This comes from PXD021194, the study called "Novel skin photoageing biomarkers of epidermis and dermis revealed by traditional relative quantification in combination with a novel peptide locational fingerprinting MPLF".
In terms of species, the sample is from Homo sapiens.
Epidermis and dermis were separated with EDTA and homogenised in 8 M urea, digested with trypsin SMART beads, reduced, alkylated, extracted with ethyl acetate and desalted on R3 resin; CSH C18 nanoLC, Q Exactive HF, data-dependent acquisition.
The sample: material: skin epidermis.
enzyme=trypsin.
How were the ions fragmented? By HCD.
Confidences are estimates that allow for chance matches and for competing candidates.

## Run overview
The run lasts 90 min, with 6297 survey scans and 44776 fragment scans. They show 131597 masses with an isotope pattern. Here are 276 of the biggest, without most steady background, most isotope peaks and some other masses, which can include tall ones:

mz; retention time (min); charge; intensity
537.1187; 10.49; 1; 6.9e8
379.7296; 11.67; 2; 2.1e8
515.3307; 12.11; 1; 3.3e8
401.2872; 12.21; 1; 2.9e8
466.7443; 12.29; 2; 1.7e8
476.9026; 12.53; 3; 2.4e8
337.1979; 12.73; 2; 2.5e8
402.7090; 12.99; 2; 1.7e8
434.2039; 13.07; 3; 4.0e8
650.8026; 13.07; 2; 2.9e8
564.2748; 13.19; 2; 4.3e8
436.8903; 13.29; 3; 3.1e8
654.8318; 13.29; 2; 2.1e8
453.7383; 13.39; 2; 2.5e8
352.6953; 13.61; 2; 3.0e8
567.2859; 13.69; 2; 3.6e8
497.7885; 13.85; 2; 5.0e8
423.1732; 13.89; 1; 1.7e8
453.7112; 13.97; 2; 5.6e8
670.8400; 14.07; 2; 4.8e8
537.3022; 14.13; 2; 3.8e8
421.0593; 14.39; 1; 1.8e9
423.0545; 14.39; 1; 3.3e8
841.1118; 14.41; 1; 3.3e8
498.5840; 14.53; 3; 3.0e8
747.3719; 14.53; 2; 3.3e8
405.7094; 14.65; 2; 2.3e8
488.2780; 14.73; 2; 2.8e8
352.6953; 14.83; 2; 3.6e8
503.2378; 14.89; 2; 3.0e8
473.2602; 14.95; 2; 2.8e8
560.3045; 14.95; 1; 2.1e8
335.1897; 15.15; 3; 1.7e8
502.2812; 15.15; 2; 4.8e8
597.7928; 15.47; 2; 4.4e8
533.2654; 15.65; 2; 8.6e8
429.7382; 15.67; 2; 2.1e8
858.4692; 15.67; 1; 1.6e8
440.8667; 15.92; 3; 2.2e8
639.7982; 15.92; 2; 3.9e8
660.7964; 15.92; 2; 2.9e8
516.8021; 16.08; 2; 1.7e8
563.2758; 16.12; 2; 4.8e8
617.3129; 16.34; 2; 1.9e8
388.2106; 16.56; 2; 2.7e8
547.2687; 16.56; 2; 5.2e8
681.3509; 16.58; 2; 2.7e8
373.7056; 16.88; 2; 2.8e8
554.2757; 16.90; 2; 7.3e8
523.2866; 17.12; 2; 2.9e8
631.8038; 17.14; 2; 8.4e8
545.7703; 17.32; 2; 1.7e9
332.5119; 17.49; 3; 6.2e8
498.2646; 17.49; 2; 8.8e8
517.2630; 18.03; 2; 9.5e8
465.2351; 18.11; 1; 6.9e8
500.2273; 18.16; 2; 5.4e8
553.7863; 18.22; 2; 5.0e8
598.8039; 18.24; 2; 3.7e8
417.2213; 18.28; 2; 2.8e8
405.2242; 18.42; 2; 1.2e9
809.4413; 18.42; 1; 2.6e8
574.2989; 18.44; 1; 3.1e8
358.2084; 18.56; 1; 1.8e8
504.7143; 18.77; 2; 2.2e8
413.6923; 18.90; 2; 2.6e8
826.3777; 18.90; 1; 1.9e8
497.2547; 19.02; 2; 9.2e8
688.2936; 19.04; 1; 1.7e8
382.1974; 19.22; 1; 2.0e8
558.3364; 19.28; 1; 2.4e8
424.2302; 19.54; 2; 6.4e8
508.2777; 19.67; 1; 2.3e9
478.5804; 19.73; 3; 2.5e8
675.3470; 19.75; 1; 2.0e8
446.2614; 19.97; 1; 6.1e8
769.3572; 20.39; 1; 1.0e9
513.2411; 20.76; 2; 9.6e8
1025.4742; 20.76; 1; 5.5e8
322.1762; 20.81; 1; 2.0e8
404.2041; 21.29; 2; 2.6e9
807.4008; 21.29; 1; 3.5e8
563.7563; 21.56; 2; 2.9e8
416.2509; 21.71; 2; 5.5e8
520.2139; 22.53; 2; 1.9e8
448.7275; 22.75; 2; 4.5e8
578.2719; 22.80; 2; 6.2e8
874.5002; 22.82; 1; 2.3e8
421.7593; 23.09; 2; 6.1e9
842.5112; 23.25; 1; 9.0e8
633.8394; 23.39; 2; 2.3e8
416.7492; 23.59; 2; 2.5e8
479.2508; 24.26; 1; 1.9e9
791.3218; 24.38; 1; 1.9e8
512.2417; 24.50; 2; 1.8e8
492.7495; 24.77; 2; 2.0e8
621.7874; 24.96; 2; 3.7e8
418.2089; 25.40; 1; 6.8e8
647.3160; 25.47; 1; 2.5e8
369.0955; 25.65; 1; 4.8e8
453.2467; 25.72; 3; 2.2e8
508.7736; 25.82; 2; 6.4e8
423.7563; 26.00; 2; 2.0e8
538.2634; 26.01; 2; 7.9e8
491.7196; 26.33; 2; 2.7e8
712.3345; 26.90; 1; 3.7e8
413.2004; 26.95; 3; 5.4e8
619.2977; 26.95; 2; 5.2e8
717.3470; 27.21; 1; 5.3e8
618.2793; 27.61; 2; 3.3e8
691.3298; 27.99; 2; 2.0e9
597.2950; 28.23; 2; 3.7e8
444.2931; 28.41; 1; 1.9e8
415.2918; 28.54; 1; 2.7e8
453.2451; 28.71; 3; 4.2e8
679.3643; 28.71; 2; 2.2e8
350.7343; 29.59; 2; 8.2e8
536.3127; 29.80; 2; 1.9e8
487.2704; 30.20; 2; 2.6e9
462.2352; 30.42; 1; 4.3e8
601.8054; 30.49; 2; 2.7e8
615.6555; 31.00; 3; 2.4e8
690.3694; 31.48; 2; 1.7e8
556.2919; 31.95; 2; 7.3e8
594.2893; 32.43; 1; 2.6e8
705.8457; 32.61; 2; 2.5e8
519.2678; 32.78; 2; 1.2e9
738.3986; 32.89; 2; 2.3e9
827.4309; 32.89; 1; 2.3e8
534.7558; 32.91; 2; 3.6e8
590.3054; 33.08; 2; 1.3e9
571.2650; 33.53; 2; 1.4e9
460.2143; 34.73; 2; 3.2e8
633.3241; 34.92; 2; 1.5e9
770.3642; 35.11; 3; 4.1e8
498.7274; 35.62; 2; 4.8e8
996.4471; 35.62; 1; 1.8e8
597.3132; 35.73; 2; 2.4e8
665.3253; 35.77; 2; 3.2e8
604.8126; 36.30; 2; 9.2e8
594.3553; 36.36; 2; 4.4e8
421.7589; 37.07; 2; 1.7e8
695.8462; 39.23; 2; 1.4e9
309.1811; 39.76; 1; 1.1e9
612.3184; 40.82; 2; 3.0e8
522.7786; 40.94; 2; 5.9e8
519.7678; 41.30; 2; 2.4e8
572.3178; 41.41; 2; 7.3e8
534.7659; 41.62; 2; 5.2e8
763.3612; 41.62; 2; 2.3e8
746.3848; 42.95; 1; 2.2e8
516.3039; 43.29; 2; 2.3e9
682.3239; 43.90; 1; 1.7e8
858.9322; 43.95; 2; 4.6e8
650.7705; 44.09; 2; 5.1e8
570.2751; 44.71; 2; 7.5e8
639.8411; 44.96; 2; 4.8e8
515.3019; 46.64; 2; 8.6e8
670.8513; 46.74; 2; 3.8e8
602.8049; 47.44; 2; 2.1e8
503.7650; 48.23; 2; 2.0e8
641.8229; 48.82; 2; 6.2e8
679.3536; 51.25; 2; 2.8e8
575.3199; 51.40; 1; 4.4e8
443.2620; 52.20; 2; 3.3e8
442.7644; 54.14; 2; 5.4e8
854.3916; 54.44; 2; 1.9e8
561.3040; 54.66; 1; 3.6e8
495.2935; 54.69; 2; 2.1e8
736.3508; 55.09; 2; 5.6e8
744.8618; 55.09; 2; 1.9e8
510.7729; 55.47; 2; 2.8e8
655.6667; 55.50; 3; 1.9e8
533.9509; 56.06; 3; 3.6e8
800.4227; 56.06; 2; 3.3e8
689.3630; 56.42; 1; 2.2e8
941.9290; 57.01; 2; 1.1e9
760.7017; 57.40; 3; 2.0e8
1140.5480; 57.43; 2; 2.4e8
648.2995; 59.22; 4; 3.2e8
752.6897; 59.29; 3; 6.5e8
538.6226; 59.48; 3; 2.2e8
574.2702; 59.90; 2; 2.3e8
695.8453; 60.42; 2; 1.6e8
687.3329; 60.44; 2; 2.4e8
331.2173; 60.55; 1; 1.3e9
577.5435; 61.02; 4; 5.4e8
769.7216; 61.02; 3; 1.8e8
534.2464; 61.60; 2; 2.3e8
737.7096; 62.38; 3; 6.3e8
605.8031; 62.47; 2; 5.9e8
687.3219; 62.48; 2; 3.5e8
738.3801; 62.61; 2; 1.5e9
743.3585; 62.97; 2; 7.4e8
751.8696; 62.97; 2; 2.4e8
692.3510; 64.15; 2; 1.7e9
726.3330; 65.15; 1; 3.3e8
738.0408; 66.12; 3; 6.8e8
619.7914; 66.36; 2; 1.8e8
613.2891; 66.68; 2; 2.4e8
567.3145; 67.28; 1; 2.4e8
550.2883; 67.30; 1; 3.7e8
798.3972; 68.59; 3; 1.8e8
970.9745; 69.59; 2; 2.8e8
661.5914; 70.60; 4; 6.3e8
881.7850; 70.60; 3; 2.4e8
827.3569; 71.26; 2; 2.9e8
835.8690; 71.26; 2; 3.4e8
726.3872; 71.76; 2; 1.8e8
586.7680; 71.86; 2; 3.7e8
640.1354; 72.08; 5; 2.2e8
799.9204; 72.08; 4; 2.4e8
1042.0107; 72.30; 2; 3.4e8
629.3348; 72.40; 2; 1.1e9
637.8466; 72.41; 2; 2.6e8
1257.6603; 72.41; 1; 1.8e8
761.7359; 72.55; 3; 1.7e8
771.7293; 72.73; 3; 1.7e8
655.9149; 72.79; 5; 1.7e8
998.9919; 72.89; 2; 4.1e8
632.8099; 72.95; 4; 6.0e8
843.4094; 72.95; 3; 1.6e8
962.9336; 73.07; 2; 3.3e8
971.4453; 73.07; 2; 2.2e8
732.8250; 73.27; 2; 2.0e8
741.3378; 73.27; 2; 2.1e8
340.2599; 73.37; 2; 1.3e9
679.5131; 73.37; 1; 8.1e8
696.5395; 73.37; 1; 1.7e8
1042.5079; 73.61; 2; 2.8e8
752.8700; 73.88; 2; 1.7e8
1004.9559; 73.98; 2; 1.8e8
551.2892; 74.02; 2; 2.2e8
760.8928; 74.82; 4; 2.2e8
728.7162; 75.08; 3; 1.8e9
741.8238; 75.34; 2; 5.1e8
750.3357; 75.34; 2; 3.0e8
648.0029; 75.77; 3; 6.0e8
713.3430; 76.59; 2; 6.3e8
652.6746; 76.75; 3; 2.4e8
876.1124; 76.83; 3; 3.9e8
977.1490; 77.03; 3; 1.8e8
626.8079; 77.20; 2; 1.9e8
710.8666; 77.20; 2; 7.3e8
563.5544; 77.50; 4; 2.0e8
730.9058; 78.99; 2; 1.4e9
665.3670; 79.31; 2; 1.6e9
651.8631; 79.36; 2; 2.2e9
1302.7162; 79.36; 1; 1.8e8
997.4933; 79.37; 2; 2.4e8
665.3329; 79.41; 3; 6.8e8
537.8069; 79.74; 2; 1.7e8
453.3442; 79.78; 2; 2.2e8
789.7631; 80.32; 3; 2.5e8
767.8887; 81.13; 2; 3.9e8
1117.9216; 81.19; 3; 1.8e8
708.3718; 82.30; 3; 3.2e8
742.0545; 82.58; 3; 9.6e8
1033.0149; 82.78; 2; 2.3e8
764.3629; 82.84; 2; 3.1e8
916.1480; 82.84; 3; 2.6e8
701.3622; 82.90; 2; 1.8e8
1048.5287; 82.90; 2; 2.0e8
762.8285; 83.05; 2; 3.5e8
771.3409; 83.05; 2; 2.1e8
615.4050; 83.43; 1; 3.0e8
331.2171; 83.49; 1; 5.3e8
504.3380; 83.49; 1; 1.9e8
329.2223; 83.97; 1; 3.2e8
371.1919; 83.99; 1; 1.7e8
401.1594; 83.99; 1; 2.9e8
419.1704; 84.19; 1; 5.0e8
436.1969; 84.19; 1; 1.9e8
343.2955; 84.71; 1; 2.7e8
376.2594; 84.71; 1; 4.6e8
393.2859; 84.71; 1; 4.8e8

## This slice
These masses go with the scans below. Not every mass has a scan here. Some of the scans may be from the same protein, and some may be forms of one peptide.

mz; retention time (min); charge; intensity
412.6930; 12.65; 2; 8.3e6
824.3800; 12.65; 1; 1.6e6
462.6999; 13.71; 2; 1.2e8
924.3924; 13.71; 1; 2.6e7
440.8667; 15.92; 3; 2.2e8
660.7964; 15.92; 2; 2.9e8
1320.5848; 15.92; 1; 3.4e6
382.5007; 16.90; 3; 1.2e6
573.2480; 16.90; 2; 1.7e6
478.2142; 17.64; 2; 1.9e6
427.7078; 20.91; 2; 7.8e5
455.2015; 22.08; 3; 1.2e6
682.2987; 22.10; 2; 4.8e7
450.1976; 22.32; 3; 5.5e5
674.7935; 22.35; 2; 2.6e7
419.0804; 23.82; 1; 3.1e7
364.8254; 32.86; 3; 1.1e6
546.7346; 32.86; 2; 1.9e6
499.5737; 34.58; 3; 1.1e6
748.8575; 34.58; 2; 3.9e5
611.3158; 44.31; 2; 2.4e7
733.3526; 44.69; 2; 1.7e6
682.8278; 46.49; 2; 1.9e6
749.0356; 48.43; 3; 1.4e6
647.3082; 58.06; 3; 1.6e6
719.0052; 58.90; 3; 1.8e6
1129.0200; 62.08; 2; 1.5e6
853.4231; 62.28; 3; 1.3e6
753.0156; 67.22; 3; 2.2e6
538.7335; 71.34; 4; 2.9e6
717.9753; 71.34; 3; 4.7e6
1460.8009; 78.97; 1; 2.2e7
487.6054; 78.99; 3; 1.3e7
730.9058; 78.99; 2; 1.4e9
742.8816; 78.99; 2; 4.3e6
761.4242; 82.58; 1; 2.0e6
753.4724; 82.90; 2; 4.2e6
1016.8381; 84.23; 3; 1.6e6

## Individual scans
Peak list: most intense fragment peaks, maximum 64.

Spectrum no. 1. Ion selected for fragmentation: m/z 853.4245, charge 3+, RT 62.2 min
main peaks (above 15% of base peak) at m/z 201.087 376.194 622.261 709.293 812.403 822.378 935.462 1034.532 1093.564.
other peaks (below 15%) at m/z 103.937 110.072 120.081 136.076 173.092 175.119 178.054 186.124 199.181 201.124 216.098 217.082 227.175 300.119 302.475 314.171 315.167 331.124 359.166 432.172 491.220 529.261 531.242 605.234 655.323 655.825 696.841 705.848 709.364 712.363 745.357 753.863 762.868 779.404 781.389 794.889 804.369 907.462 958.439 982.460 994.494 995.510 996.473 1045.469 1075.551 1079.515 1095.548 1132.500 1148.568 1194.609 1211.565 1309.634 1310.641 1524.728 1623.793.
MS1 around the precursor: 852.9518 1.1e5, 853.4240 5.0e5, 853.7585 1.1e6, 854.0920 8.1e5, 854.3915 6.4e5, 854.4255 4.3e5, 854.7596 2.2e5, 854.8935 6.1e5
Proposed peptide: AEISQIHQSVTDTNVILSMDNSR
Conf.: confident
Peaks accounted for: 175.119 is y1, 376.194 is y3, 491.220 is y4, 622.261 is y5, 709.293 is y6, 822.378 is y7, 935.462 is y8, 1034.532 is y9, 1148.568 is y10, 201.087 is b2, 314.171 is b3, 529.261 is b5, 779.404 is b7, 907.462 is b8, 994.494 is b9, 1093.564 is b10, 1194.609 is b11, 1309.634 is b12, 655.323 is b12(2+), 705.848 is b13(2+), 1524.728 is b14, 762.868 is b14(2+), 1623.793 is b15, 812.403 is b15(2+), 359.166 is y3-NH3, 605.234 is y5-NH3, 804.369 is y7-H2O, 1075.551 is b10-H2O, 696.841 is b13-H2O(2+), 753.863 is b14-H2O(2+), 173.092 is a2, 199.181 is internal IL-CO, 201.124 is internal IS, 216.098 is internal SQ, 217.082 is internal TD, 227.175 is internal IL, 315.167 is internal QSV, 331.124 is internal DTN, 432.172 is internal TDTN, 110.072 is immonium H, 655.825 is b12(2+) isotope, 1310.641 is b12 isotope

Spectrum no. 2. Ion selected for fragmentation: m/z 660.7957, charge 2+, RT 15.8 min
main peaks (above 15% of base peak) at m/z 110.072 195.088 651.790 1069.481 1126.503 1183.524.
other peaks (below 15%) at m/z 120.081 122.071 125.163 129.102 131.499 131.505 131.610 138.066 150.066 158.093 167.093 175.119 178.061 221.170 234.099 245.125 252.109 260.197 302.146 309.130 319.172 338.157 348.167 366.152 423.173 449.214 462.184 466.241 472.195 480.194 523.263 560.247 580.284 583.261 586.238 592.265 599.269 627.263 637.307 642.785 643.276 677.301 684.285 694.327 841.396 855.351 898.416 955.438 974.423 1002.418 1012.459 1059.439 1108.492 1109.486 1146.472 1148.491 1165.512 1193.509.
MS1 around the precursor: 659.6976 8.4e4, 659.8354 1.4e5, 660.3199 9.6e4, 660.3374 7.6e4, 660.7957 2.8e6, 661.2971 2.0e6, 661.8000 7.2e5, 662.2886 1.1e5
Proposed peptide: HGGGGGGFGGGGFGSR
Conf.: confident
Peaks accounted for: 175.119 is y1, 319.172 is y3, 466.241 is y4, 523.263 is y5, 580.284 is y6, 637.307 is y7, 694.327 is y8, 841.396 is y9, 898.416 is y10, 955.438 is y11, 1012.459 is y12, 1069.481 is y13, 1126.503 is y14, 1183.524 is y15, 592.265 is y15(2+), 195.088 is b2, 252.109 is b3, 309.130 is b4, 366.152 is b5, 423.173 is b6, 480.194 is b7, 627.263 is b8, 684.285 is b9, 855.351 is b12, 1002.418 is b13, 1059.439 is b14, 1146.472 is b15, 158.093 is y1-NH3, 245.125 is y2-NH3, 302.146 is y3-NH3, 449.214 is y4-NH3, 677.301 is y8-NH3, 1108.492 is y14-H2O, 1109.486 is y14-NH3, 1165.512 is y15-H2O, 583.261 is y15-H2O(2+), 234.099 is b3-H2O, 462.184 is b7-H2O, 167.093 is a2, 338.157 is a5, 599.269 is a8, 974.423 is a13, 651.790 is parent-H2O(2+), 110.072 is immonium H, 120.081 is immonium F

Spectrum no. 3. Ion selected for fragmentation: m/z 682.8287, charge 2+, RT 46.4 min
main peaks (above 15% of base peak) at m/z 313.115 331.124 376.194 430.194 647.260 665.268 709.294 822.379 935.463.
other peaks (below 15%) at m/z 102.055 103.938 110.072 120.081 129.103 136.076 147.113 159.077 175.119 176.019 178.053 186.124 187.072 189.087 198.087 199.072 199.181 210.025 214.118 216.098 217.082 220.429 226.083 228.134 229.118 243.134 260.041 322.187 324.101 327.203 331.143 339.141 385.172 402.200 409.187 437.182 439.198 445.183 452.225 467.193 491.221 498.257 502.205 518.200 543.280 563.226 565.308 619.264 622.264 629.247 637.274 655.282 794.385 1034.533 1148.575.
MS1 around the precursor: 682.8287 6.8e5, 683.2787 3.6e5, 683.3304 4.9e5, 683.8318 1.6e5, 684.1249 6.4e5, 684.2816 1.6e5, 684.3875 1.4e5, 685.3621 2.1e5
Relative to scan 1, this peptide measures about 1193.61 Da lighter. The peaks in common include scan 1's y3, y4, y5, y6, y7, y8, y9 and y10. Shifted by that mass: scan 1's b14 to 331.124 (b3 here), b15 to 430.194 (b4 here).
Proposed peptide: DTNVILSMDNSR
Conf.: confident
Peaks accounted for: 175.119 is y1, 376.194 is y3, 491.221 is y4, 622.264 is y5, 709.294 is y6, 822.379 is y7, 935.463 is y8, 1034.533 is y9, 1148.575 is y10, 217.082 is b2, 331.124 is b3, 430.194 is b4, 543.280 is b5, 199.072 is b2-H2O, 313.115 is b3-H2O, 189.087 is a2, 402.200 is a4, 186.124 is internal NV-CO, 198.087 is internal TN-H2O, 214.118 is internal NV, 216.098 is internal TN, 327.203 is internal NVI

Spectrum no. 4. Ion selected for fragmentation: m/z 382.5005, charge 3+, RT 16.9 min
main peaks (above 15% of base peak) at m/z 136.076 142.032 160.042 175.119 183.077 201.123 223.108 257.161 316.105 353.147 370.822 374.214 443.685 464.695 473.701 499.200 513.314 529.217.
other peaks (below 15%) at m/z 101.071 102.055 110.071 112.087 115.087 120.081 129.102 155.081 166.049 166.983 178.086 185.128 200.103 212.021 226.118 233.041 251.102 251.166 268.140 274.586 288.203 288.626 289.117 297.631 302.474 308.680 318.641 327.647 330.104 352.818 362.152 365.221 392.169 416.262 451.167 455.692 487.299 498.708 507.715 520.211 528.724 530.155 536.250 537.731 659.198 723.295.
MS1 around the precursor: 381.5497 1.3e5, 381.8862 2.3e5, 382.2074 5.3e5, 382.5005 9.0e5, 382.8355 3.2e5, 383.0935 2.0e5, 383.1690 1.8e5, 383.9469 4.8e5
Proposed peptide: AQYEEIAQR plus a calcium ion in place of two protons (+37.947 Da), site not determined
Conf.: fairly confident
Peaks accounted for: 175.119 is y1, 374.214 is y3, 487.299 is y4, 392.169 is y6(2+), 473.701 is y7(2+), 537.731 is y8(2+), 200.103 is b2, 530.155 is b4, 659.198 is b5, 464.695 is y7-H2O(2+), 528.724 is y8-H2O(2+), 529.217 is y8-NH3(2+), 183.077 is b2-NH3, 101.071 is immonium Q, 102.055 is immonium E, 112.087 is immonium R-NH3, 136.076 is immonium Y

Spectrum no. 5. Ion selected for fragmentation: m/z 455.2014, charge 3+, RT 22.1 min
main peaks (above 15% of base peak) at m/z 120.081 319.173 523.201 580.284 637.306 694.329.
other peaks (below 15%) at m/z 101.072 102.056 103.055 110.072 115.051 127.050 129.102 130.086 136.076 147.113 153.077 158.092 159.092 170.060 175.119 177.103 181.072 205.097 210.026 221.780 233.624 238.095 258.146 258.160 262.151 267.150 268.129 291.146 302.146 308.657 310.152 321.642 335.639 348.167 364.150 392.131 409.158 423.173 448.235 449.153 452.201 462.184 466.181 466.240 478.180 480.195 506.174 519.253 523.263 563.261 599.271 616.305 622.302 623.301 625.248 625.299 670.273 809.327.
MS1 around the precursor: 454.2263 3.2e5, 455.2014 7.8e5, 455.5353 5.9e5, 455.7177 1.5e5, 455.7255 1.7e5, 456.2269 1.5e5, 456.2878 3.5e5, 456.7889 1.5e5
Against scan 2, this peptide measures about 43.01 Da heavier. The peaks in common include that scan's y1, y3, y4, y5, y6, y7 and y8. Shifted by that mass: scan 2's b2 to 238.095, b5 to 409.158, b6 to 466.181, b7 to 523.201, b8 to 670.273.
Proposed peptide: (carb)-HGGGGGGFGGGGFGSR
Conf.: fairly confident
Peaks accounted for: 175.119 is y1, 262.151 is y2, 319.173 is y3, 466.240 is y4, 233.624 is y4(2+), 523.263 is y5, 580.284 is y6, 637.306 is y7, 694.329 is y8, 181.072 is b1, 238.095 is b2, 409.158 is b5, 466.181 is b6, 523.201 is b7, 670.273 is b8, 335.639 is b8(2+), 364.150 is b9(2+), 158.092 is y1-NH3, 302.146 is y3-NH3, 448.235 is y4-H2O, 563.261 is y6-NH3, 310.152 is y7-H2O(2+), 153.077 is a1, 115.051 is internal GG, 177.103 is internal GF-CO, 205.097 is internal GF, 110.072 is immonium H, 120.081 is immonium F

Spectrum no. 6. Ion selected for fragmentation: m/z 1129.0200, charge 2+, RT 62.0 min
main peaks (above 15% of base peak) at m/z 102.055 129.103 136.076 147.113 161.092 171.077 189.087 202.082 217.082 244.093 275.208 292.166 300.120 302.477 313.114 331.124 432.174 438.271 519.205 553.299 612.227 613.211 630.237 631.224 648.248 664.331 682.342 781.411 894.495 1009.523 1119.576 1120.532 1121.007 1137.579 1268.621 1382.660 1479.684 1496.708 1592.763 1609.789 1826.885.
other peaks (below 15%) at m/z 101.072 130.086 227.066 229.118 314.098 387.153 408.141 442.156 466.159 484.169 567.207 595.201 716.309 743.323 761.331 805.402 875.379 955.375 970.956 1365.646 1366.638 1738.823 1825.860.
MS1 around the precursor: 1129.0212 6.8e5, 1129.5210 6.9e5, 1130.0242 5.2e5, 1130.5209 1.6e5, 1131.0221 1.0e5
Proposed peptide: TSQ(deam)NSELNNMQDLVEDYKK
Conf.: tentative
Close rivals: TSQN(deam)SELNNMQDLVEDYKK (tentative)
Peaks accounted for, assuming the first: 147.113 is y1, 275.208 is y2, 438.271 is y3, 553.299 is y4, 682.342 is y5, 781.411 is y6, 894.495 is y7, 1009.523 is y8, 1137.579 is y9, 1268.621 is y10, 1382.660 is y11, 1496.708 is y12, 1609.789 is y13, 805.402 is y13(2+), 1738.823 is y14, 1825.860 is y15, 189.087 is b2, 432.174 is b4, 519.205 is b5, 648.248 is b6, 761.331 is b7, 875.379 is b8, 129.103 is y1-H2O, 130.086 is y1-NH3, 664.331 is y5-H2O, 1119.576 is y9-H2O, 1365.646 is y11-NH3, 1479.684 is y12-NH3, 1592.763 is y13-NH3, 171.077 is b2-H2O, 300.120 is b3-H2O, 630.237 is b6-H2O, 631.224 is b6-NH3, 743.323 is b7-H2O, 161.092 is a2, 202.082 is internal NS, 217.082 is internal SQ(deam), 229.118 is internal DL, 244.093 is internal Q(deam)N, 292.166 is internal YK, 313.114 is internal SQ(deam)N-H2O, 331.124 is internal SQ(deam)N, 408.141 is internal EDY, 101.072 is immonium Q, 102.055 is immonium E, 136.076 is immonium Y

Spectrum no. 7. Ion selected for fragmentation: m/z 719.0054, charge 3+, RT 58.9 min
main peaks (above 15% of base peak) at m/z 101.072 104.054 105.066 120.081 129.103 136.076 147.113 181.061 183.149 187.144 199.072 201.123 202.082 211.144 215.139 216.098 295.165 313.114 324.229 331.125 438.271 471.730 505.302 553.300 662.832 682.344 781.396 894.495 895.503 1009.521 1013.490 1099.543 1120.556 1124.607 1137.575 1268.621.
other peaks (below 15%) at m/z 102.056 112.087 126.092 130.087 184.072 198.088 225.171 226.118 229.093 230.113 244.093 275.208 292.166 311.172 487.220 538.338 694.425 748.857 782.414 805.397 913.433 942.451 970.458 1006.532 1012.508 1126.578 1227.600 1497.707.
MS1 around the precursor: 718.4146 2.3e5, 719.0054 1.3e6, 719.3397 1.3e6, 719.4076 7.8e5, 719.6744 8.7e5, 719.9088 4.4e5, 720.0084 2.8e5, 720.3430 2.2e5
Proposed peptide: SQNSELNNMQDLVEDYKK
Conf.: confident
Peaks accounted for: 147.113 is y1, 275.208 is y2, 438.271 is y3, 553.300 is y4, 682.344 is y5, 894.495 is y7, 1009.521 is y8, 1137.575 is y9, 1268.621 is y10, 748.857 is y12(2+), 805.397 is y13(2+), 913.433 is y15(2+), 970.458 is y16(2+), 216.098 is b2, 129.103 is y1-H2O, 130.087 is y1-NH3, 1120.556 is y9-NH3, 198.088 is b2-H2O, 199.072 is b2-NH3, 313.114 is b3-NH3, 331.125 is internal NSE, 101.072 is immonium Q, 102.056 is immonium E, 104.054 is immonium M, 136.076 is immonium Y

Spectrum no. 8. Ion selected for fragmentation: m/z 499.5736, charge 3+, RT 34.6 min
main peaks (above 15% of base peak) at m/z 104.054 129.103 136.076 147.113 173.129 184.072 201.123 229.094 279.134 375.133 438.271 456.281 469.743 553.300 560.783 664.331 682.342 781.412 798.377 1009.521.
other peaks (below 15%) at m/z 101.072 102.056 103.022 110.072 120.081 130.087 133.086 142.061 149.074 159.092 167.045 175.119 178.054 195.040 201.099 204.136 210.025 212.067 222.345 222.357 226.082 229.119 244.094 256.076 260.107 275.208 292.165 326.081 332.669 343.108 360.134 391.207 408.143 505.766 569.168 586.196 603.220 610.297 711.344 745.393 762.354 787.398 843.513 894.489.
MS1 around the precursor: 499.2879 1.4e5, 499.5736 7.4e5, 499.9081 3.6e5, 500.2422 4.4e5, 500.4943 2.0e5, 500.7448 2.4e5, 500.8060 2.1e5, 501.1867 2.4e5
Against scan 7, this peptide measures about 658.30 Da lighter. Shared peaks include scan 7's y1, y2, y3, y4, y5, y7 and y8.
Proposed peptide: NNMQDLVEDYKK
Conf.: confident
Peaks accounted for: 147.113 is y1, 275.208 is y2, 438.271 is y3, 553.300 is y4, 682.342 is y5, 781.412 is y6, 391.207 is y6(2+), 894.489 is y7, 1009.521 is y8, 229.094 is b2, 360.134 is b3, 603.220 is b5, 129.103 is y1-H2O, 130.087 is y1-NH3, 664.331 is y5-H2O, 332.669 is y5-H2O(2+), 560.783 is y9-NH3(2+), 212.067 is b2-NH3, 343.108 is b3-NH3, 586.196 is b5-NH3, 201.099 is a2, 375.133 is internal MQD, 408.143 is internal EDY, 101.072 is immonium Q, 102.056 is immonium E, 104.054 is immonium M, 136.076 is immonium Y

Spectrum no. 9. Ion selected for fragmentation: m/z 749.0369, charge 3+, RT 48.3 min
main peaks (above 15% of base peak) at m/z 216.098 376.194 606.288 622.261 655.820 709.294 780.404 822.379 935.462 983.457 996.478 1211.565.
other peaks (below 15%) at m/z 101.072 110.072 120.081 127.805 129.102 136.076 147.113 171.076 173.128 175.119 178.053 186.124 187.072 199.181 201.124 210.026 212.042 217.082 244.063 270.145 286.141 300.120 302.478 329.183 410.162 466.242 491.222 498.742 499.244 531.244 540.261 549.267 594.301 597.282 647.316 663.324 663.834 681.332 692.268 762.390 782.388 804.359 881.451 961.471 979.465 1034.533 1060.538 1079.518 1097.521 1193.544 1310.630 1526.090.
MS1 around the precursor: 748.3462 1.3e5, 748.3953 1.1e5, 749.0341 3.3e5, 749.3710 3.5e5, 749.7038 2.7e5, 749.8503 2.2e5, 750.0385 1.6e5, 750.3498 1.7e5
Relative to scan 1, the neutral mass is about 313.16 Da lighter. Shared peaks include that scan's y1, y3, y4, y5, y6, y7, y8 and y9. Moved by the same mass: scan 1's b5 to 216.098 (b2 here), b7 to 466.242 (b4 here), b8 to 594.301 (b5 here), b9 to 681.332 (b6 here), b10 to 780.404 (b7 here).
Proposed peptide: SQIHQSVTDTNVILSMDNSR
Conf.: confident
Peaks accounted for: 175.119 is y1, 376.194 is y3, 491.222 is y4, 622.261 is y5, 709.294 is y6, 822.379 is y7, 935.462 is y8, 1034.533 is y9, 216.098 is b2, 329.183 is b3, 466.242 is b4, 594.301 is b5, 681.332 is b6, 780.404 is b7, 881.451 is b8, 996.478 is b9, 498.742 is b9(2+), 1097.521 is b10, 549.267 is b10(2+), 1211.565 is b11, 606.288 is b11(2+), 1310.630 is b12, 655.820 is b12(2+), 692.268 is y6-NH3, 663.324 is b6-H2O, 762.390 is b7-H2O, 540.261 is b10-H2O(2+), 597.282 is b11-H2O(2+), 173.128 is internal VT-CO, 201.124 is internal VT, 217.082 is internal TD, 101.072 is immonium Q, 110.072 is immonium H

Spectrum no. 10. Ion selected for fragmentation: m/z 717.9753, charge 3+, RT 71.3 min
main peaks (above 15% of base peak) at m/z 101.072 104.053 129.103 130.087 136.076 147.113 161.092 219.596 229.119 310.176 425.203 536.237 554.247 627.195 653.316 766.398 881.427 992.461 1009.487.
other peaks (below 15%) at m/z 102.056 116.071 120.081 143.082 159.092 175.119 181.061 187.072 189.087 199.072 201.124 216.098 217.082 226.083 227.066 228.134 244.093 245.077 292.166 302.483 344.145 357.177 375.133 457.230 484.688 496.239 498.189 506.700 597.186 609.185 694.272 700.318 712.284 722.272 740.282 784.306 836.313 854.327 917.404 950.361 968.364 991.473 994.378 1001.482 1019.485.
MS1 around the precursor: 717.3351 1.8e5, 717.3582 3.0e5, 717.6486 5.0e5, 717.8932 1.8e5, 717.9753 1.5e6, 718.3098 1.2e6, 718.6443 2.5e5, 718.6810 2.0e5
Proposed peptide: TSQNSELNNMQDLVEDYK + an aluminium ion in place of three protons (+23.958 Da) (site open)
Conf.: fairly confident
Peaks accounted for: 147.113 is y1, 310.176 is y2, 425.203 is y3, 554.247 is y4, 653.316 is y5, 766.398 is y6, 881.427 is y7, 1009.487 is y8, 189.087 is b2, 784.306 is b7, 129.103 is y1-H2O, 130.087 is y1-NH3, 292.166 is y2-H2O, 536.237 is y4-H2O, 991.473 is y8-H2O, 992.461 is y8-NH3, 496.239 is y8-H2O(2+), 994.378 is b9-H2O, 161.092 is a2, 201.124 is internal DL-CO, 216.098 is internal SQ, 217.082 is internal ED-CO, 227.066 is internal ED-H2O, 228.134 is internal LN, 229.119 is internal DL, 244.093 is internal QD, 245.077 is internal ED, 344.145 is internal VED, 357.177 is internal QDL, 375.133 is internal MQD, 457.230 is internal DLVE, 101.072 is immonium Q, 102.056 is immonium E, 104.053 is immonium M, 136.076 is immonium Y

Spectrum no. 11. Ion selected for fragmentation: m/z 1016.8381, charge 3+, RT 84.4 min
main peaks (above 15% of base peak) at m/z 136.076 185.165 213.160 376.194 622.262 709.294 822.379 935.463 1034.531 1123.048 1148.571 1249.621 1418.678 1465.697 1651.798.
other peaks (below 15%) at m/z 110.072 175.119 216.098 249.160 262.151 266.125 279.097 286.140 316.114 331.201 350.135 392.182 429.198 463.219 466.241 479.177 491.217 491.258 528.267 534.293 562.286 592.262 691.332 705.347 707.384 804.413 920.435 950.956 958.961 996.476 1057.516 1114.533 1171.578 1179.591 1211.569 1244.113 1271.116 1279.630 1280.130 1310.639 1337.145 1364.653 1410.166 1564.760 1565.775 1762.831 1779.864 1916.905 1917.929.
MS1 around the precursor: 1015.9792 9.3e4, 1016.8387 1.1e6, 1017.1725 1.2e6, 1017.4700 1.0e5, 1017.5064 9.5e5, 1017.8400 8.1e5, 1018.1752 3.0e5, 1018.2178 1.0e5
Compared with scan 1, the neutral mass is about 490.24 Da heavier. The peaks in common include that scan's y3, y4, y5, y6, y7, y8, y9 and y10. Moved by the same mass, divided by the ion's charge: that scan's b2 to 691.332 (b6 here), b3 to 804.413 (b7 here), b15(2+) to 1057.516 (b19(2+) here).
Proposed peptide: VLYDAEISQIHQSVTDTNVILSMDNSR
Conf.: confident
Peaks accounted for: 175.119 is y1, 262.151 is y2, 376.194 is y3, 491.217 is y4, 622.262 is y5, 709.294 is y6, 822.379 is y7, 935.463 is y8, 1034.531 is y9, 1148.571 is y10, 1249.621 is y11, 1364.653 is y12, 1465.697 is y13, 1564.760 is y14, 1651.798 is y15, 1779.864 is y16, 1916.905 is y17, 958.961 is y17(2+), 1123.048 is y20(2+), 1179.591 is y21(2+), 1244.113 is y22(2+), 1418.678 is y25(2+), 213.160 is b2, 562.286 is b5, 691.332 is b6, 804.413 is b7, 1057.516 is b19(2+), 1337.145 is b24(2+), 1762.831 is y16-NH3, 1114.533 is y20-NH3(2+), 1410.166 is y25-NH3(2+), 185.165 is a2, 534.293 is a5, 216.098 is internal SQ, 266.125 is internal HQ, 279.097 is internal YD, 316.114 is internal DAE, 350.135 is internal YDA, 392.182 is internal LYD, 429.198 is internal DAEI, 463.219 is internal LYDA, 466.241 is internal SQIH, 479.177 is internal YDAE, 110.072 is immonium H, 136.076 is immonium Y, 1565.775 is y14 isotope

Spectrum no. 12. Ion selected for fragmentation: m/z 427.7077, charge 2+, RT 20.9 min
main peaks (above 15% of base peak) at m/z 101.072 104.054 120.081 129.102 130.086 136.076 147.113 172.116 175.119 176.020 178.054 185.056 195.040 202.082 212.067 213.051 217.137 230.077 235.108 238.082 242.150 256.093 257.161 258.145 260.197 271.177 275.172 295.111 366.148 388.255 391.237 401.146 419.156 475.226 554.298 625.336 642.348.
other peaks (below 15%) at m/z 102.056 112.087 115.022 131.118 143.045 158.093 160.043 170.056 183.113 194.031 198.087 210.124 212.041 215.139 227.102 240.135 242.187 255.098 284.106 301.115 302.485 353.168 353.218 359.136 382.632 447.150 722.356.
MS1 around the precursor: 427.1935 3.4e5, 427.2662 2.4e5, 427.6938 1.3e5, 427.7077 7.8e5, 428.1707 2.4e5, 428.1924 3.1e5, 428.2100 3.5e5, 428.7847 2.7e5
Proposed peptide: DNAYMIK
Conf.: confident
Peaks accounted for: 147.113 is y1, 260.197 is y2, 391.237 is y3, 554.298 is y4, 625.336 is y5, 230.077 is b2, 301.115 is b3, 129.102 is y1-H2O, 130.086 is y1-NH3, 242.187 is y2-H2O, 722.356 is y6-NH3, 212.067 is b2-H2O, 213.051 is b2-NH3, 447.150 is b4-NH3, 202.082 is a2, 366.148 is internal AYM, 104.054 is immonium M, 136.076 is immonium Y

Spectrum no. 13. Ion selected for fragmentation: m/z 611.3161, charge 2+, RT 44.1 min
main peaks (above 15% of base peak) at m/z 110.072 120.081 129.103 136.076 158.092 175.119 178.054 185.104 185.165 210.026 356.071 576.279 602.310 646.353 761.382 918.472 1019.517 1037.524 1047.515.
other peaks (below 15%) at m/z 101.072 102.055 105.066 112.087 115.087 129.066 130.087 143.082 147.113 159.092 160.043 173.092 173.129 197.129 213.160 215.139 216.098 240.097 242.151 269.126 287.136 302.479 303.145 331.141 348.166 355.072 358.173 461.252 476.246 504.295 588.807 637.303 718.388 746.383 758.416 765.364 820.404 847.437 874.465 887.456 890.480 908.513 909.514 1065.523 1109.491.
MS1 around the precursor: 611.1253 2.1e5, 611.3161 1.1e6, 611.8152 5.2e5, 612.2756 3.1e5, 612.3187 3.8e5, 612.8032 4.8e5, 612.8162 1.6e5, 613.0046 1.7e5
Proposed peptide: (fo)-RYLDGLTAER
Conf.: fairly confident
Peaks accounted for: 175.119 is y1, 476.246 is y4, 646.353 is y6, 761.382 is y7, 874.465 is y8, 1037.524 is y9, 185.104 is b1, 348.166 is b2, 461.252 is b3, 576.279 is b4, 746.383 is b6, 847.437 is b7, 918.472 is b8, 1047.515 is b9, 158.092 is y1-NH3, 287.136 is y2-NH3, 358.173 is y3-NH3, 1019.517 is y9-H2O, 331.141 is b2-NH3, 718.388 is a6, 890.480 is a8, 602.310 is parent-H2O(2+), 173.092 is internal TA, 197.129 is internal LT-H2O, 215.139 is internal LT, 102.055 is immonium E, 112.087 is immonium R-NH3, 136.076 is immonium Y

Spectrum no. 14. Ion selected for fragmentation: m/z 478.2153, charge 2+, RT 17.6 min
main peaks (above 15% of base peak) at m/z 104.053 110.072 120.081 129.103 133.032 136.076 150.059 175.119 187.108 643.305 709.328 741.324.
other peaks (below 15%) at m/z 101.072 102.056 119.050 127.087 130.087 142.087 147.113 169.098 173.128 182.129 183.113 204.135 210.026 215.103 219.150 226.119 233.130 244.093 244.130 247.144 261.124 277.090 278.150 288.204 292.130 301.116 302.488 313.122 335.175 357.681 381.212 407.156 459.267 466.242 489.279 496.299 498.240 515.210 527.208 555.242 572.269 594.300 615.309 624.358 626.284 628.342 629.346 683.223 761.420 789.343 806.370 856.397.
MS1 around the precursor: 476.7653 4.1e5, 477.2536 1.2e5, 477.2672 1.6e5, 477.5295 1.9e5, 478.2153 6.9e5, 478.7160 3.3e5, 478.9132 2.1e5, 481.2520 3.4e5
Proposed peptide: KDVDNAYM
Conf.: fairly confident
Peaks accounted for: 150.059 is y1, 313.122 is y2, 244.130 is b2, 572.269 is b5, 643.305 is b6, 806.370 is b7, 226.119 is b2-H2O, 555.242 is b5-NH3, 626.284 is b6-NH3, 789.343 is b7-NH3, 615.309 is a6, 301.116 is internal DNA, 104.053 is immonium M, 136.076 is immonium Y

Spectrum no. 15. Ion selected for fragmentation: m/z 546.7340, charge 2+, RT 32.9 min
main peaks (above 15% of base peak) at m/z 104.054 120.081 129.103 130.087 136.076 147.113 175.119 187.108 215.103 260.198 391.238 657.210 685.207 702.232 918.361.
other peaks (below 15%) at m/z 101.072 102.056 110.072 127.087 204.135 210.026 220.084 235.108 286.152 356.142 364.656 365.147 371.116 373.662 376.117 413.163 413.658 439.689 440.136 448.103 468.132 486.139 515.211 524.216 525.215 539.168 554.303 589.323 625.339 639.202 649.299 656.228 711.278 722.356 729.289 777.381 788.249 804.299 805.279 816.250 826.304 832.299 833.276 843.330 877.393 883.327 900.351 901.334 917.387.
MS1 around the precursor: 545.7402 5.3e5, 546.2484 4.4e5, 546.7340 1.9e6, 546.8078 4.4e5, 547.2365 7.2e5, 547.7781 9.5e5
Against scan 12, this peptide measures about 238.05 Da heavier. Shared peaks include that scan's y1, y2, y3, y4 and y5. Shifted by that mass: scan 12's b2 to 468.132 (b4 here), b3 to 539.168 (b5 here).
Proposed peptide: DVDNAYMIK with an aluminium ion in place of three protons (+23.958 Da) (unlocalised)
Conf.: fairly confident
Peaks accounted for: 147.113 is y1, 260.198 is y2, 391.238 is y3, 554.303 is y4, 625.339 is y5, 439.689 is y7(2+), 215.103 is b2, 468.132 is b4, 539.168 is b5, 702.232 is b6, 833.276 is b7, 129.103 is y1-H2O, 130.087 is y1-NH3, 722.356 is y6-NH3, 685.207 is b6-NH3, 816.250 is b7-NH3, 187.108 is a2, 440.136 is a4, 805.279 is a7, 235.108 is internal AY, 104.054 is immonium M, 136.076 is immonium Y

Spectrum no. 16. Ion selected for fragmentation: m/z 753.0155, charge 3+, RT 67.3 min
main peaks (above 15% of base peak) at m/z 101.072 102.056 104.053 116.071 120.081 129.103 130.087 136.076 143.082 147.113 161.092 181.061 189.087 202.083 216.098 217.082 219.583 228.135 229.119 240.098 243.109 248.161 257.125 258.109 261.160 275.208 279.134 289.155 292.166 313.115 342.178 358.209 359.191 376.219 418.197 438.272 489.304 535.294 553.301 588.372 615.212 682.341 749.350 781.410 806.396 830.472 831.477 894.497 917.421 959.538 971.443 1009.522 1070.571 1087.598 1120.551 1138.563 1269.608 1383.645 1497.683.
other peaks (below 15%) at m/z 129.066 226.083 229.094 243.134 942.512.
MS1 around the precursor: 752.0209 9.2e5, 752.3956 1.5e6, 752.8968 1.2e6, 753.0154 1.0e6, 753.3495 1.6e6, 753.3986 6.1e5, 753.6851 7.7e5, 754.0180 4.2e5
Compared with scan 7, the neutral mass is about 102.03 Da heavier. Shared peaks include scan 7's y1, y2, y3, y4, y5, y7 and y8.
Proposed peptide: TSQNSELNNMQ(deam)DLVEDYKK
Conf.: confident
Peaks accounted for: 147.113 is y1, 275.208 is y2, 438.272 is y3, 553.301 is y4, 682.341 is y5, 781.410 is y6, 894.497 is y7, 1009.522 is y8, 1138.563 is y9, 1269.608 is y10, 1383.645 is y11, 1497.683 is y12, 749.350 is y12(2+), 189.087 is b2, 129.103 is y1-H2O, 130.087 is y1-NH3, 1120.551 is y9-H2O, 161.092 is a2, 289.155 is a3, 202.083 is internal NS, 216.098 is internal SQ, 217.082 is internal SE, 228.135 is internal LN, 229.094 is internal NN, 229.119 is internal DL, 243.109 is internal QN, 243.134 is internal EL, 292.166 is internal YK, 342.178 is internal LNN, 101.072 is immonium Q, 102.056 is immonium E, 104.053 is immonium M, 136.076 is immonium Y

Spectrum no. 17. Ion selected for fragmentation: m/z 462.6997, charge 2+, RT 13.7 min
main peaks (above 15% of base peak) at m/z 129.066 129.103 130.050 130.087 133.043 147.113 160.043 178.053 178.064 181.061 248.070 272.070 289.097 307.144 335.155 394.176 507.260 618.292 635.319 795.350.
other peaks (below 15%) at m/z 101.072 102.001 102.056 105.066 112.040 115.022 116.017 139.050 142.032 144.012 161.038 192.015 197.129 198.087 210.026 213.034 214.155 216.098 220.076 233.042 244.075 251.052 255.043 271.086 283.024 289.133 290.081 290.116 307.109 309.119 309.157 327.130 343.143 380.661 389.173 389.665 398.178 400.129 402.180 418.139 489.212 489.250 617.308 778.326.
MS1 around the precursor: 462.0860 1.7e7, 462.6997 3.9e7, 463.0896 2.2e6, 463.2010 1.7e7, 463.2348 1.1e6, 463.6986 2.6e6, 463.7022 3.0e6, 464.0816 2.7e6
Proposed peptide: (ac)-SC(cam)QISC(cam)K
Conf.: confident
Peaks accounted for: 147.113 is y1, 307.144 is y2, 394.176 is y3, 507.260 is y4, 635.319 is y5, 795.350 is y6, 398.178 is y6(2+), 130.050 is b1, 290.081 is b2, 418.139 is b3, 129.103 is y1-H2O, 130.087 is y1-NH3, 289.133 is y2-H2O, 290.116 is y2-NH3, 489.250 is y4-H2O, 617.308 is y5-H2O, 618.292 is y5-NH3, 309.157 is y5-H2O(2+), 778.326 is y6-NH3, 389.173 is y6-H2O(2+), 389.665 is y6-NH3(2+), 272.070 is b2-H2O, 400.129 is b3-H2O, 102.056 is a1, 220.076 is internal SC(cam)-CO, 248.070 is internal SC(cam), 289.097 is internal C(cam)Q, 402.180 is internal C(cam)QI, 489.212 is internal C(cam)QIS, 101.072 is immonium Q, 133.043 is immonium C(cam)

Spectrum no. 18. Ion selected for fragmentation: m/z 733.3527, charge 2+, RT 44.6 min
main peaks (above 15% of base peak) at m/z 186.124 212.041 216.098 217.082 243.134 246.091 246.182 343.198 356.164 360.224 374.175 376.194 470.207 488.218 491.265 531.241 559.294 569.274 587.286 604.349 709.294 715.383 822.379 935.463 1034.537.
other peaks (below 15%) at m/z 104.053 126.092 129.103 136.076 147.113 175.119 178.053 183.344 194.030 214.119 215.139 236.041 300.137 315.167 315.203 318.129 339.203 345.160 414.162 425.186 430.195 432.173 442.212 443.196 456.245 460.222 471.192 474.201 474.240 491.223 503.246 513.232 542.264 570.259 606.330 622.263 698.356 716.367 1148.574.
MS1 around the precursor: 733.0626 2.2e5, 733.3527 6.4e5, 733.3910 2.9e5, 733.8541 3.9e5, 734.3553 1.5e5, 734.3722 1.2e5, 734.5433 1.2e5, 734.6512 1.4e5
Compared with scan 3, the neutral mass is about 101.05 Da heavier. Shared peaks include that scan's y3, y4, y5, y6, y7, y8, y9 and y10. Moved by the same mass: scan 3's b2 to 318.129 (b3 here), b3 to 432.173 (b4 here), b4 to 531.241 (b5 here).
Proposed peptide: TDTNVILSMDNSR
Conf.: confident
Peaks accounted for: 175.119 is y1, 376.194 is y3, 491.223 is y4, 622.263 is y5, 709.294 is y6, 822.379 is y7, 935.463 is y8, 1034.537 is y9, 1148.574 is y10, 217.082 is b2, 318.129 is b3, 432.173 is b4, 531.241 is b5, 414.162 is b4-H2O, 513.232 is b5-H2O, 503.246 is a5, 315.167 is internal TNV, 430.195 is internal DTNV, 104.053 is immonium M

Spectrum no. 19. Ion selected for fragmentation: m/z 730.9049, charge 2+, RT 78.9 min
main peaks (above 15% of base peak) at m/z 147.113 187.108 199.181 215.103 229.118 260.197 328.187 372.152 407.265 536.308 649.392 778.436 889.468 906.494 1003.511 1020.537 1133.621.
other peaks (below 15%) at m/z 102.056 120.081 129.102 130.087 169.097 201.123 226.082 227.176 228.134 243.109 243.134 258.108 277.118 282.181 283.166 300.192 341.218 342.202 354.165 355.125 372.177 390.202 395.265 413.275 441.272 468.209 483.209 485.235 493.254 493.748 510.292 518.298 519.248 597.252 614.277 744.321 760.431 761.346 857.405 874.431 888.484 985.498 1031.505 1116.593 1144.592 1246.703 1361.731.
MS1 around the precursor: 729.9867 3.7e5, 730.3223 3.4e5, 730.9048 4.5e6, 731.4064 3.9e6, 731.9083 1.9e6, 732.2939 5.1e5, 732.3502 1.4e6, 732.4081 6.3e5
Proposed peptide: VDLLNQEIEFLK
Conf.: confident
Peaks accounted for: 147.113 is y1, 260.197 is y2, 407.265 is y3, 536.308 is y4, 649.392 is y5, 778.436 is y6, 906.494 is y7, 1020.537 is y8, 1133.621 is y9, 1246.703 is y10, 1361.731 is y11, 215.103 is b2, 328.187 is b3, 441.272 is b4, 129.102 is y1-H2O, 130.087 is y1-NH3, 518.298 is y4-H2O, 760.431 is y6-H2O, 888.484 is y7-H2O, 889.468 is y7-NH3, 1003.511 is y8-NH3, 1116.593 is y9-NH3, 187.108 is a2, 300.192 is a3, 413.275 is a4, 199.181 is internal LL-CO, 201.123 is internal DL-CO, 227.176 is internal LL, 228.134 is internal LN, 229.118 is internal DL, 243.109 is internal NQ, 243.134 is internal EI, 258.108 is internal QE, 277.118 is internal EF, 341.218 is internal LLN, 342.202 is internal DLL, 354.165 is internal EIE-H2O, 372.152 is internal NQE, 372.177 is internal EIE, 390.202 is internal IEF, 485.235 is internal LNQE, 519.248 is internal EIEF, 102.056 is immonium E, 120.081 is immonium F

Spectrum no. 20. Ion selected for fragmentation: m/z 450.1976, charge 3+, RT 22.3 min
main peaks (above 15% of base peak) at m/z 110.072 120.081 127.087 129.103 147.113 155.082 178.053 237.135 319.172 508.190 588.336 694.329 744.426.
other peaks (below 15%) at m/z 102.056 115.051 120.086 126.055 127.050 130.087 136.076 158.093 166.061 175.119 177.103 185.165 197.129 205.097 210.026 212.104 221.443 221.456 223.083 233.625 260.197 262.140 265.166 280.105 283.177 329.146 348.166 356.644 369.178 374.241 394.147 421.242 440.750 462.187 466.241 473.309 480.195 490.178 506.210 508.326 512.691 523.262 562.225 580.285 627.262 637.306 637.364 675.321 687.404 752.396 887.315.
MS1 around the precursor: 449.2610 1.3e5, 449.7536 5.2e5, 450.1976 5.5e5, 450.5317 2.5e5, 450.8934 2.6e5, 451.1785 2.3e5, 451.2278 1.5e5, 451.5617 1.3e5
Against scan 2, this peptide measures about 27.99 Da heavier. Recurring here: scan 2's y1, y3, y4, y5, y6, y7 and y8. Shifted by that mass: scan 2's b2 to 223.083, b3 to 280.105, b5 to 394.147, b7 to 508.190.
Proposed peptide: (fo)-HGGGGGGFGGGGFGSR
Conf.: fairly confident
Peaks accounted for: 175.119 is y1, 319.172 is y3, 466.241 is y4, 233.625 is y4(2+), 523.262 is y5, 580.285 is y6, 637.306 is y7, 694.329 is y8, 166.061 is b1, 223.083 is b2, 280.105 is b3, 394.147 is b5, 508.190 is b7, 356.644 is b9(2+), 158.093 is y1-NH3, 490.178 is b7-H2O, 480.195 is a7, 115.051 is internal GG, 177.103 is internal GF-CO, 205.097 is internal GF, 110.072 is immonium H, 120.081 is immonium F

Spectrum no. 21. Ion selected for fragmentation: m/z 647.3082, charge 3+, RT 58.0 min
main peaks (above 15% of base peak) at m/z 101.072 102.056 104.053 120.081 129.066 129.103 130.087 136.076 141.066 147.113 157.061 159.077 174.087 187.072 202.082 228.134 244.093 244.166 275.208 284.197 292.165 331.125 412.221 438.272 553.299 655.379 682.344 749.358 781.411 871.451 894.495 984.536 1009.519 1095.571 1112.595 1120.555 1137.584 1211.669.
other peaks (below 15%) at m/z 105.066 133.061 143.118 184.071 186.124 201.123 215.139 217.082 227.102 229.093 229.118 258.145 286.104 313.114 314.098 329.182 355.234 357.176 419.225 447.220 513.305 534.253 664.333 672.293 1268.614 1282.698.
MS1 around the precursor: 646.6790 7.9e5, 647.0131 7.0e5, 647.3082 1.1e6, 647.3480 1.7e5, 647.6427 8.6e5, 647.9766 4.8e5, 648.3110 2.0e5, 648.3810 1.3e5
Relative to scan 7, the neutral mass is about 215.09 Da lighter. Recurring here: that scan's y2, y3, y4, y5, y7, y8, y9 and y10.
Proposed peptide: NSELNNMQDLVEDYKK
Conf.: confident
Peaks accounted for: 147.113 is y1, 275.208 is y2, 438.272 is y3, 553.299 is y4, 682.344 is y5, 781.411 is y6, 894.495 is y7, 1009.519 is y8, 1137.584 is y9, 1268.614 is y10, 202.082 is b2, 331.125 is b3, 672.293 is b6, 129.103 is y1-H2O, 130.087 is y1-NH3, 664.333 is y5-H2O, 1120.555 is y9-NH3, 184.071 is b2-H2O, 313.114 is b3-H2O, 314.098 is b3-NH3, 174.087 is a2, 357.176 is internal ELN, 101.072 is immonium Q, 102.056 is immonium E, 104.053 is immonium M, 136.076 is immonium Y

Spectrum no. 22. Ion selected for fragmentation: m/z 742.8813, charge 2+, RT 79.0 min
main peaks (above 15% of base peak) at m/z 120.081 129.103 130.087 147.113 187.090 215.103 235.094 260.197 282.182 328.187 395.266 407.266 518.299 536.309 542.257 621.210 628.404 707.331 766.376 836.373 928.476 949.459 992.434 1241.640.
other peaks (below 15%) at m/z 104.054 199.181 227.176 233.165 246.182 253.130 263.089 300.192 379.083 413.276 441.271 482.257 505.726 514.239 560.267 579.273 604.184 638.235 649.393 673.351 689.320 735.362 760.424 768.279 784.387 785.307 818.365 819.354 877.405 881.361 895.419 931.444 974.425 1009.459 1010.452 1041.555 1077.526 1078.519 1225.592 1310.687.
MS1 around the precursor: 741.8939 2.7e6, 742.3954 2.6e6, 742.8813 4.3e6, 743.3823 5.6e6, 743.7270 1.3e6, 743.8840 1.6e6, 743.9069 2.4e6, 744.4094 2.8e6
Proposed peptide: unknown

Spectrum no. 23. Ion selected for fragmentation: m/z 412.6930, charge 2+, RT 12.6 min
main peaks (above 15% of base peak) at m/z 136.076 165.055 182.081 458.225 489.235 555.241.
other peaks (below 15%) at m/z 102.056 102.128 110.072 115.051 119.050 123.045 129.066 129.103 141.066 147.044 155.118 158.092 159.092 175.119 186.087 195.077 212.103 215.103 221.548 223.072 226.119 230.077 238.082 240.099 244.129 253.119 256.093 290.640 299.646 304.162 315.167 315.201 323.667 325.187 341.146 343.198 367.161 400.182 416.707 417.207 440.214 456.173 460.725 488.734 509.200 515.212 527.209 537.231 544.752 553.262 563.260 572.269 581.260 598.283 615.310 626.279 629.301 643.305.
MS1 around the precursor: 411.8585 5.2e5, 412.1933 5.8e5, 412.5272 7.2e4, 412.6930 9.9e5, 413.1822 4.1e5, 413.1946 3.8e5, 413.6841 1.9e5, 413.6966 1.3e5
Compared with scan 14, the neutral mass is about 131.04 Da lighter. Shared peaks include scan 14's b2, b5 and b6. Shifted by that mass: scan 14's y2 to 182.081 (y1 here).
Proposed peptide: KDVDNAY
Conf.: confident
Peaks accounted for: 182.081 is y1, 253.119 is y2, 367.161 is y3, 581.260 is y5, 244.129 is b2, 343.198 is b3, 458.225 is b4, 572.269 is b5, 643.305 is b6, 226.119 is b2-H2O, 325.187 is b3-H2O, 440.214 is b4-H2O, 555.241 is b5-NH3, 626.279 is b6-NH3, 315.201 is a3, 615.310 is a6, 158.092 is internal NA-CO, 186.087 is internal NA, 215.103 is internal DV, 230.077 is internal DN, 400.182 is internal VDNA, 136.076 is immonium Y

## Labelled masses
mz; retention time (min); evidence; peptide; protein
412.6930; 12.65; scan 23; KDVDNAY; KRT2 (or a close relative)
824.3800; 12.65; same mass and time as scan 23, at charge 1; KDVDNAY; KRT2 (or a close relative)
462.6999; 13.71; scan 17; (ac)-SC(cam)QISC(cam)K; KRT2 (or a close relative)
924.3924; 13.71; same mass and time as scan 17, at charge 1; (ac)-SC(cam)QISC(cam)K; KRT2 (or a close relative)
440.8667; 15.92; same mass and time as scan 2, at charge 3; HGGGGGGFGGGGFGSR; KRT2 (or a close relative)
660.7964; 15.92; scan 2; HGGGGGGFGGGGFGSR; KRT2 (or a close relative)
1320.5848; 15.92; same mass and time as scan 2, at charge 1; HGGGGGGFGGGGFGSR; KRT2 (or a close relative)
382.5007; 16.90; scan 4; AQYEEIAQR plus a calcium ion in place of two protons (+37.947 Da), site not determined; KRT2 (or a close relative)
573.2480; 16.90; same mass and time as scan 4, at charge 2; AQYEEIAQR with a calcium ion in place of two protons (+37.947 Da) (unlocalised); KRT2 (or a close relative)
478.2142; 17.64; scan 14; KDVDNAYM; KRT2 (or a close relative)
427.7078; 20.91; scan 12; DNAYMIK; KRT2 (or a close relative)
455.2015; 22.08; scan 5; (carb)-HGGGGGGFGGGGFGSR; KRT2 (or a close relative)
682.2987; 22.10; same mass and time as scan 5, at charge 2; (carb)-HGGGGGGFGGGGFGSR; KRT2 (or a close relative)
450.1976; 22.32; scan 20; (fo)-HGGGGGGFGGGGFGSR; KRT2 (or a close relative)
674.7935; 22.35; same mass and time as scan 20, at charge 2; (fo)-HGGGGGGFGGGGFGSR; KRT2 (or a close relative)
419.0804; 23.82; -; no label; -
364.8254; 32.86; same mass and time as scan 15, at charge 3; DVDNAYMIK with an aluminium ion in place of three protons (+23.958 Da); the site is not settled; KRT2 (or a close relative)
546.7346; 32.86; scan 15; DVDNAYMIK plus an aluminium ion in place of three protons (+23.958 Da), site not determined; KRT2 (or a close relative)
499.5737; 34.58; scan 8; NNMQDLVEDYKK; KRT2 (or a close relative)
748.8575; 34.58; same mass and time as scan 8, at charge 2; NNMQDLVEDYKK; KRT2 (or a close relative)
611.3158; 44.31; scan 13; (fo)-RYLDGLTAER; KRT2 (or a close relative)
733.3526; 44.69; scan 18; TDTNVILSMDNSR; KRT2 (or a close relative)
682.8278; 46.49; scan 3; DTNVILSMDNSR; KRT2 (or a close relative)
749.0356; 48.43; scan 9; SQIHQSVTDTNVILSMDNSR; KRT2 (or a close relative)
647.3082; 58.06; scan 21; NSELNNMQDLVEDYKK; KRT2 (or a close relative)
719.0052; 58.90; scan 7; SQNSELNNMQDLVEDYKK; KRT2 (or a close relative)
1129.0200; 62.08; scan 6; TSQ(deam)NSELNNMQDLVEDYKK (site uncertain); KRT2 (or a close relative)
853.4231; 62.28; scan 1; AEISQIHQSVTDTNVILSMDNSR; KRT2 (or a close relative)
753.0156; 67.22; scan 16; TSQNSELNNMQ(deam)DLVEDYKK; KRT2 (or a close relative)
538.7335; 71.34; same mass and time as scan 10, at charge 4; TSQNSELNNMQDLVEDYK, carrying an aluminium ion in place of three protons (+23.958 Da) at an undetermined site; KRT2 (or a close relative)
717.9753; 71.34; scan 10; TSQNSELNNMQDLVEDYK with an aluminium ion in place of three protons (+23.958 Da) (unlocalised); KRT2 (or a close relative)
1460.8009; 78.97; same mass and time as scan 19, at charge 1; VDLLNQEIEFLK; KRT2 (or a close relative)
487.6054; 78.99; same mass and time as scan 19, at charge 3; VDLLNQEIEFLK; KRT2 (or a close relative)
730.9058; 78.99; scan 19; VDLLNQEIEFLK; KRT2 (or a close relative)
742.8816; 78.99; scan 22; no label; -
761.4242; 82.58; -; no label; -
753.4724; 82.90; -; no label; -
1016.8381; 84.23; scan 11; VLYDAEISQIHQSVTDTNVILSMDNSR; KRT2 (or a close relative)

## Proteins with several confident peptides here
- Scans 1, 2, 3, 4, 5, 6, 7, 8, 9, 10, 11, 12, 13, 14, 15, 16, 17, 18, 19, 20, 21 and 23: 19 peptides of Keratin, type II cytoskeletal 2 epidermal (KRT2, P35908). These scans cover residues 2-8, 46-61, 238-266, 287-296, 303-341 and 354-362 of its 639 residues. 1 of the peptides could also come from a close relative.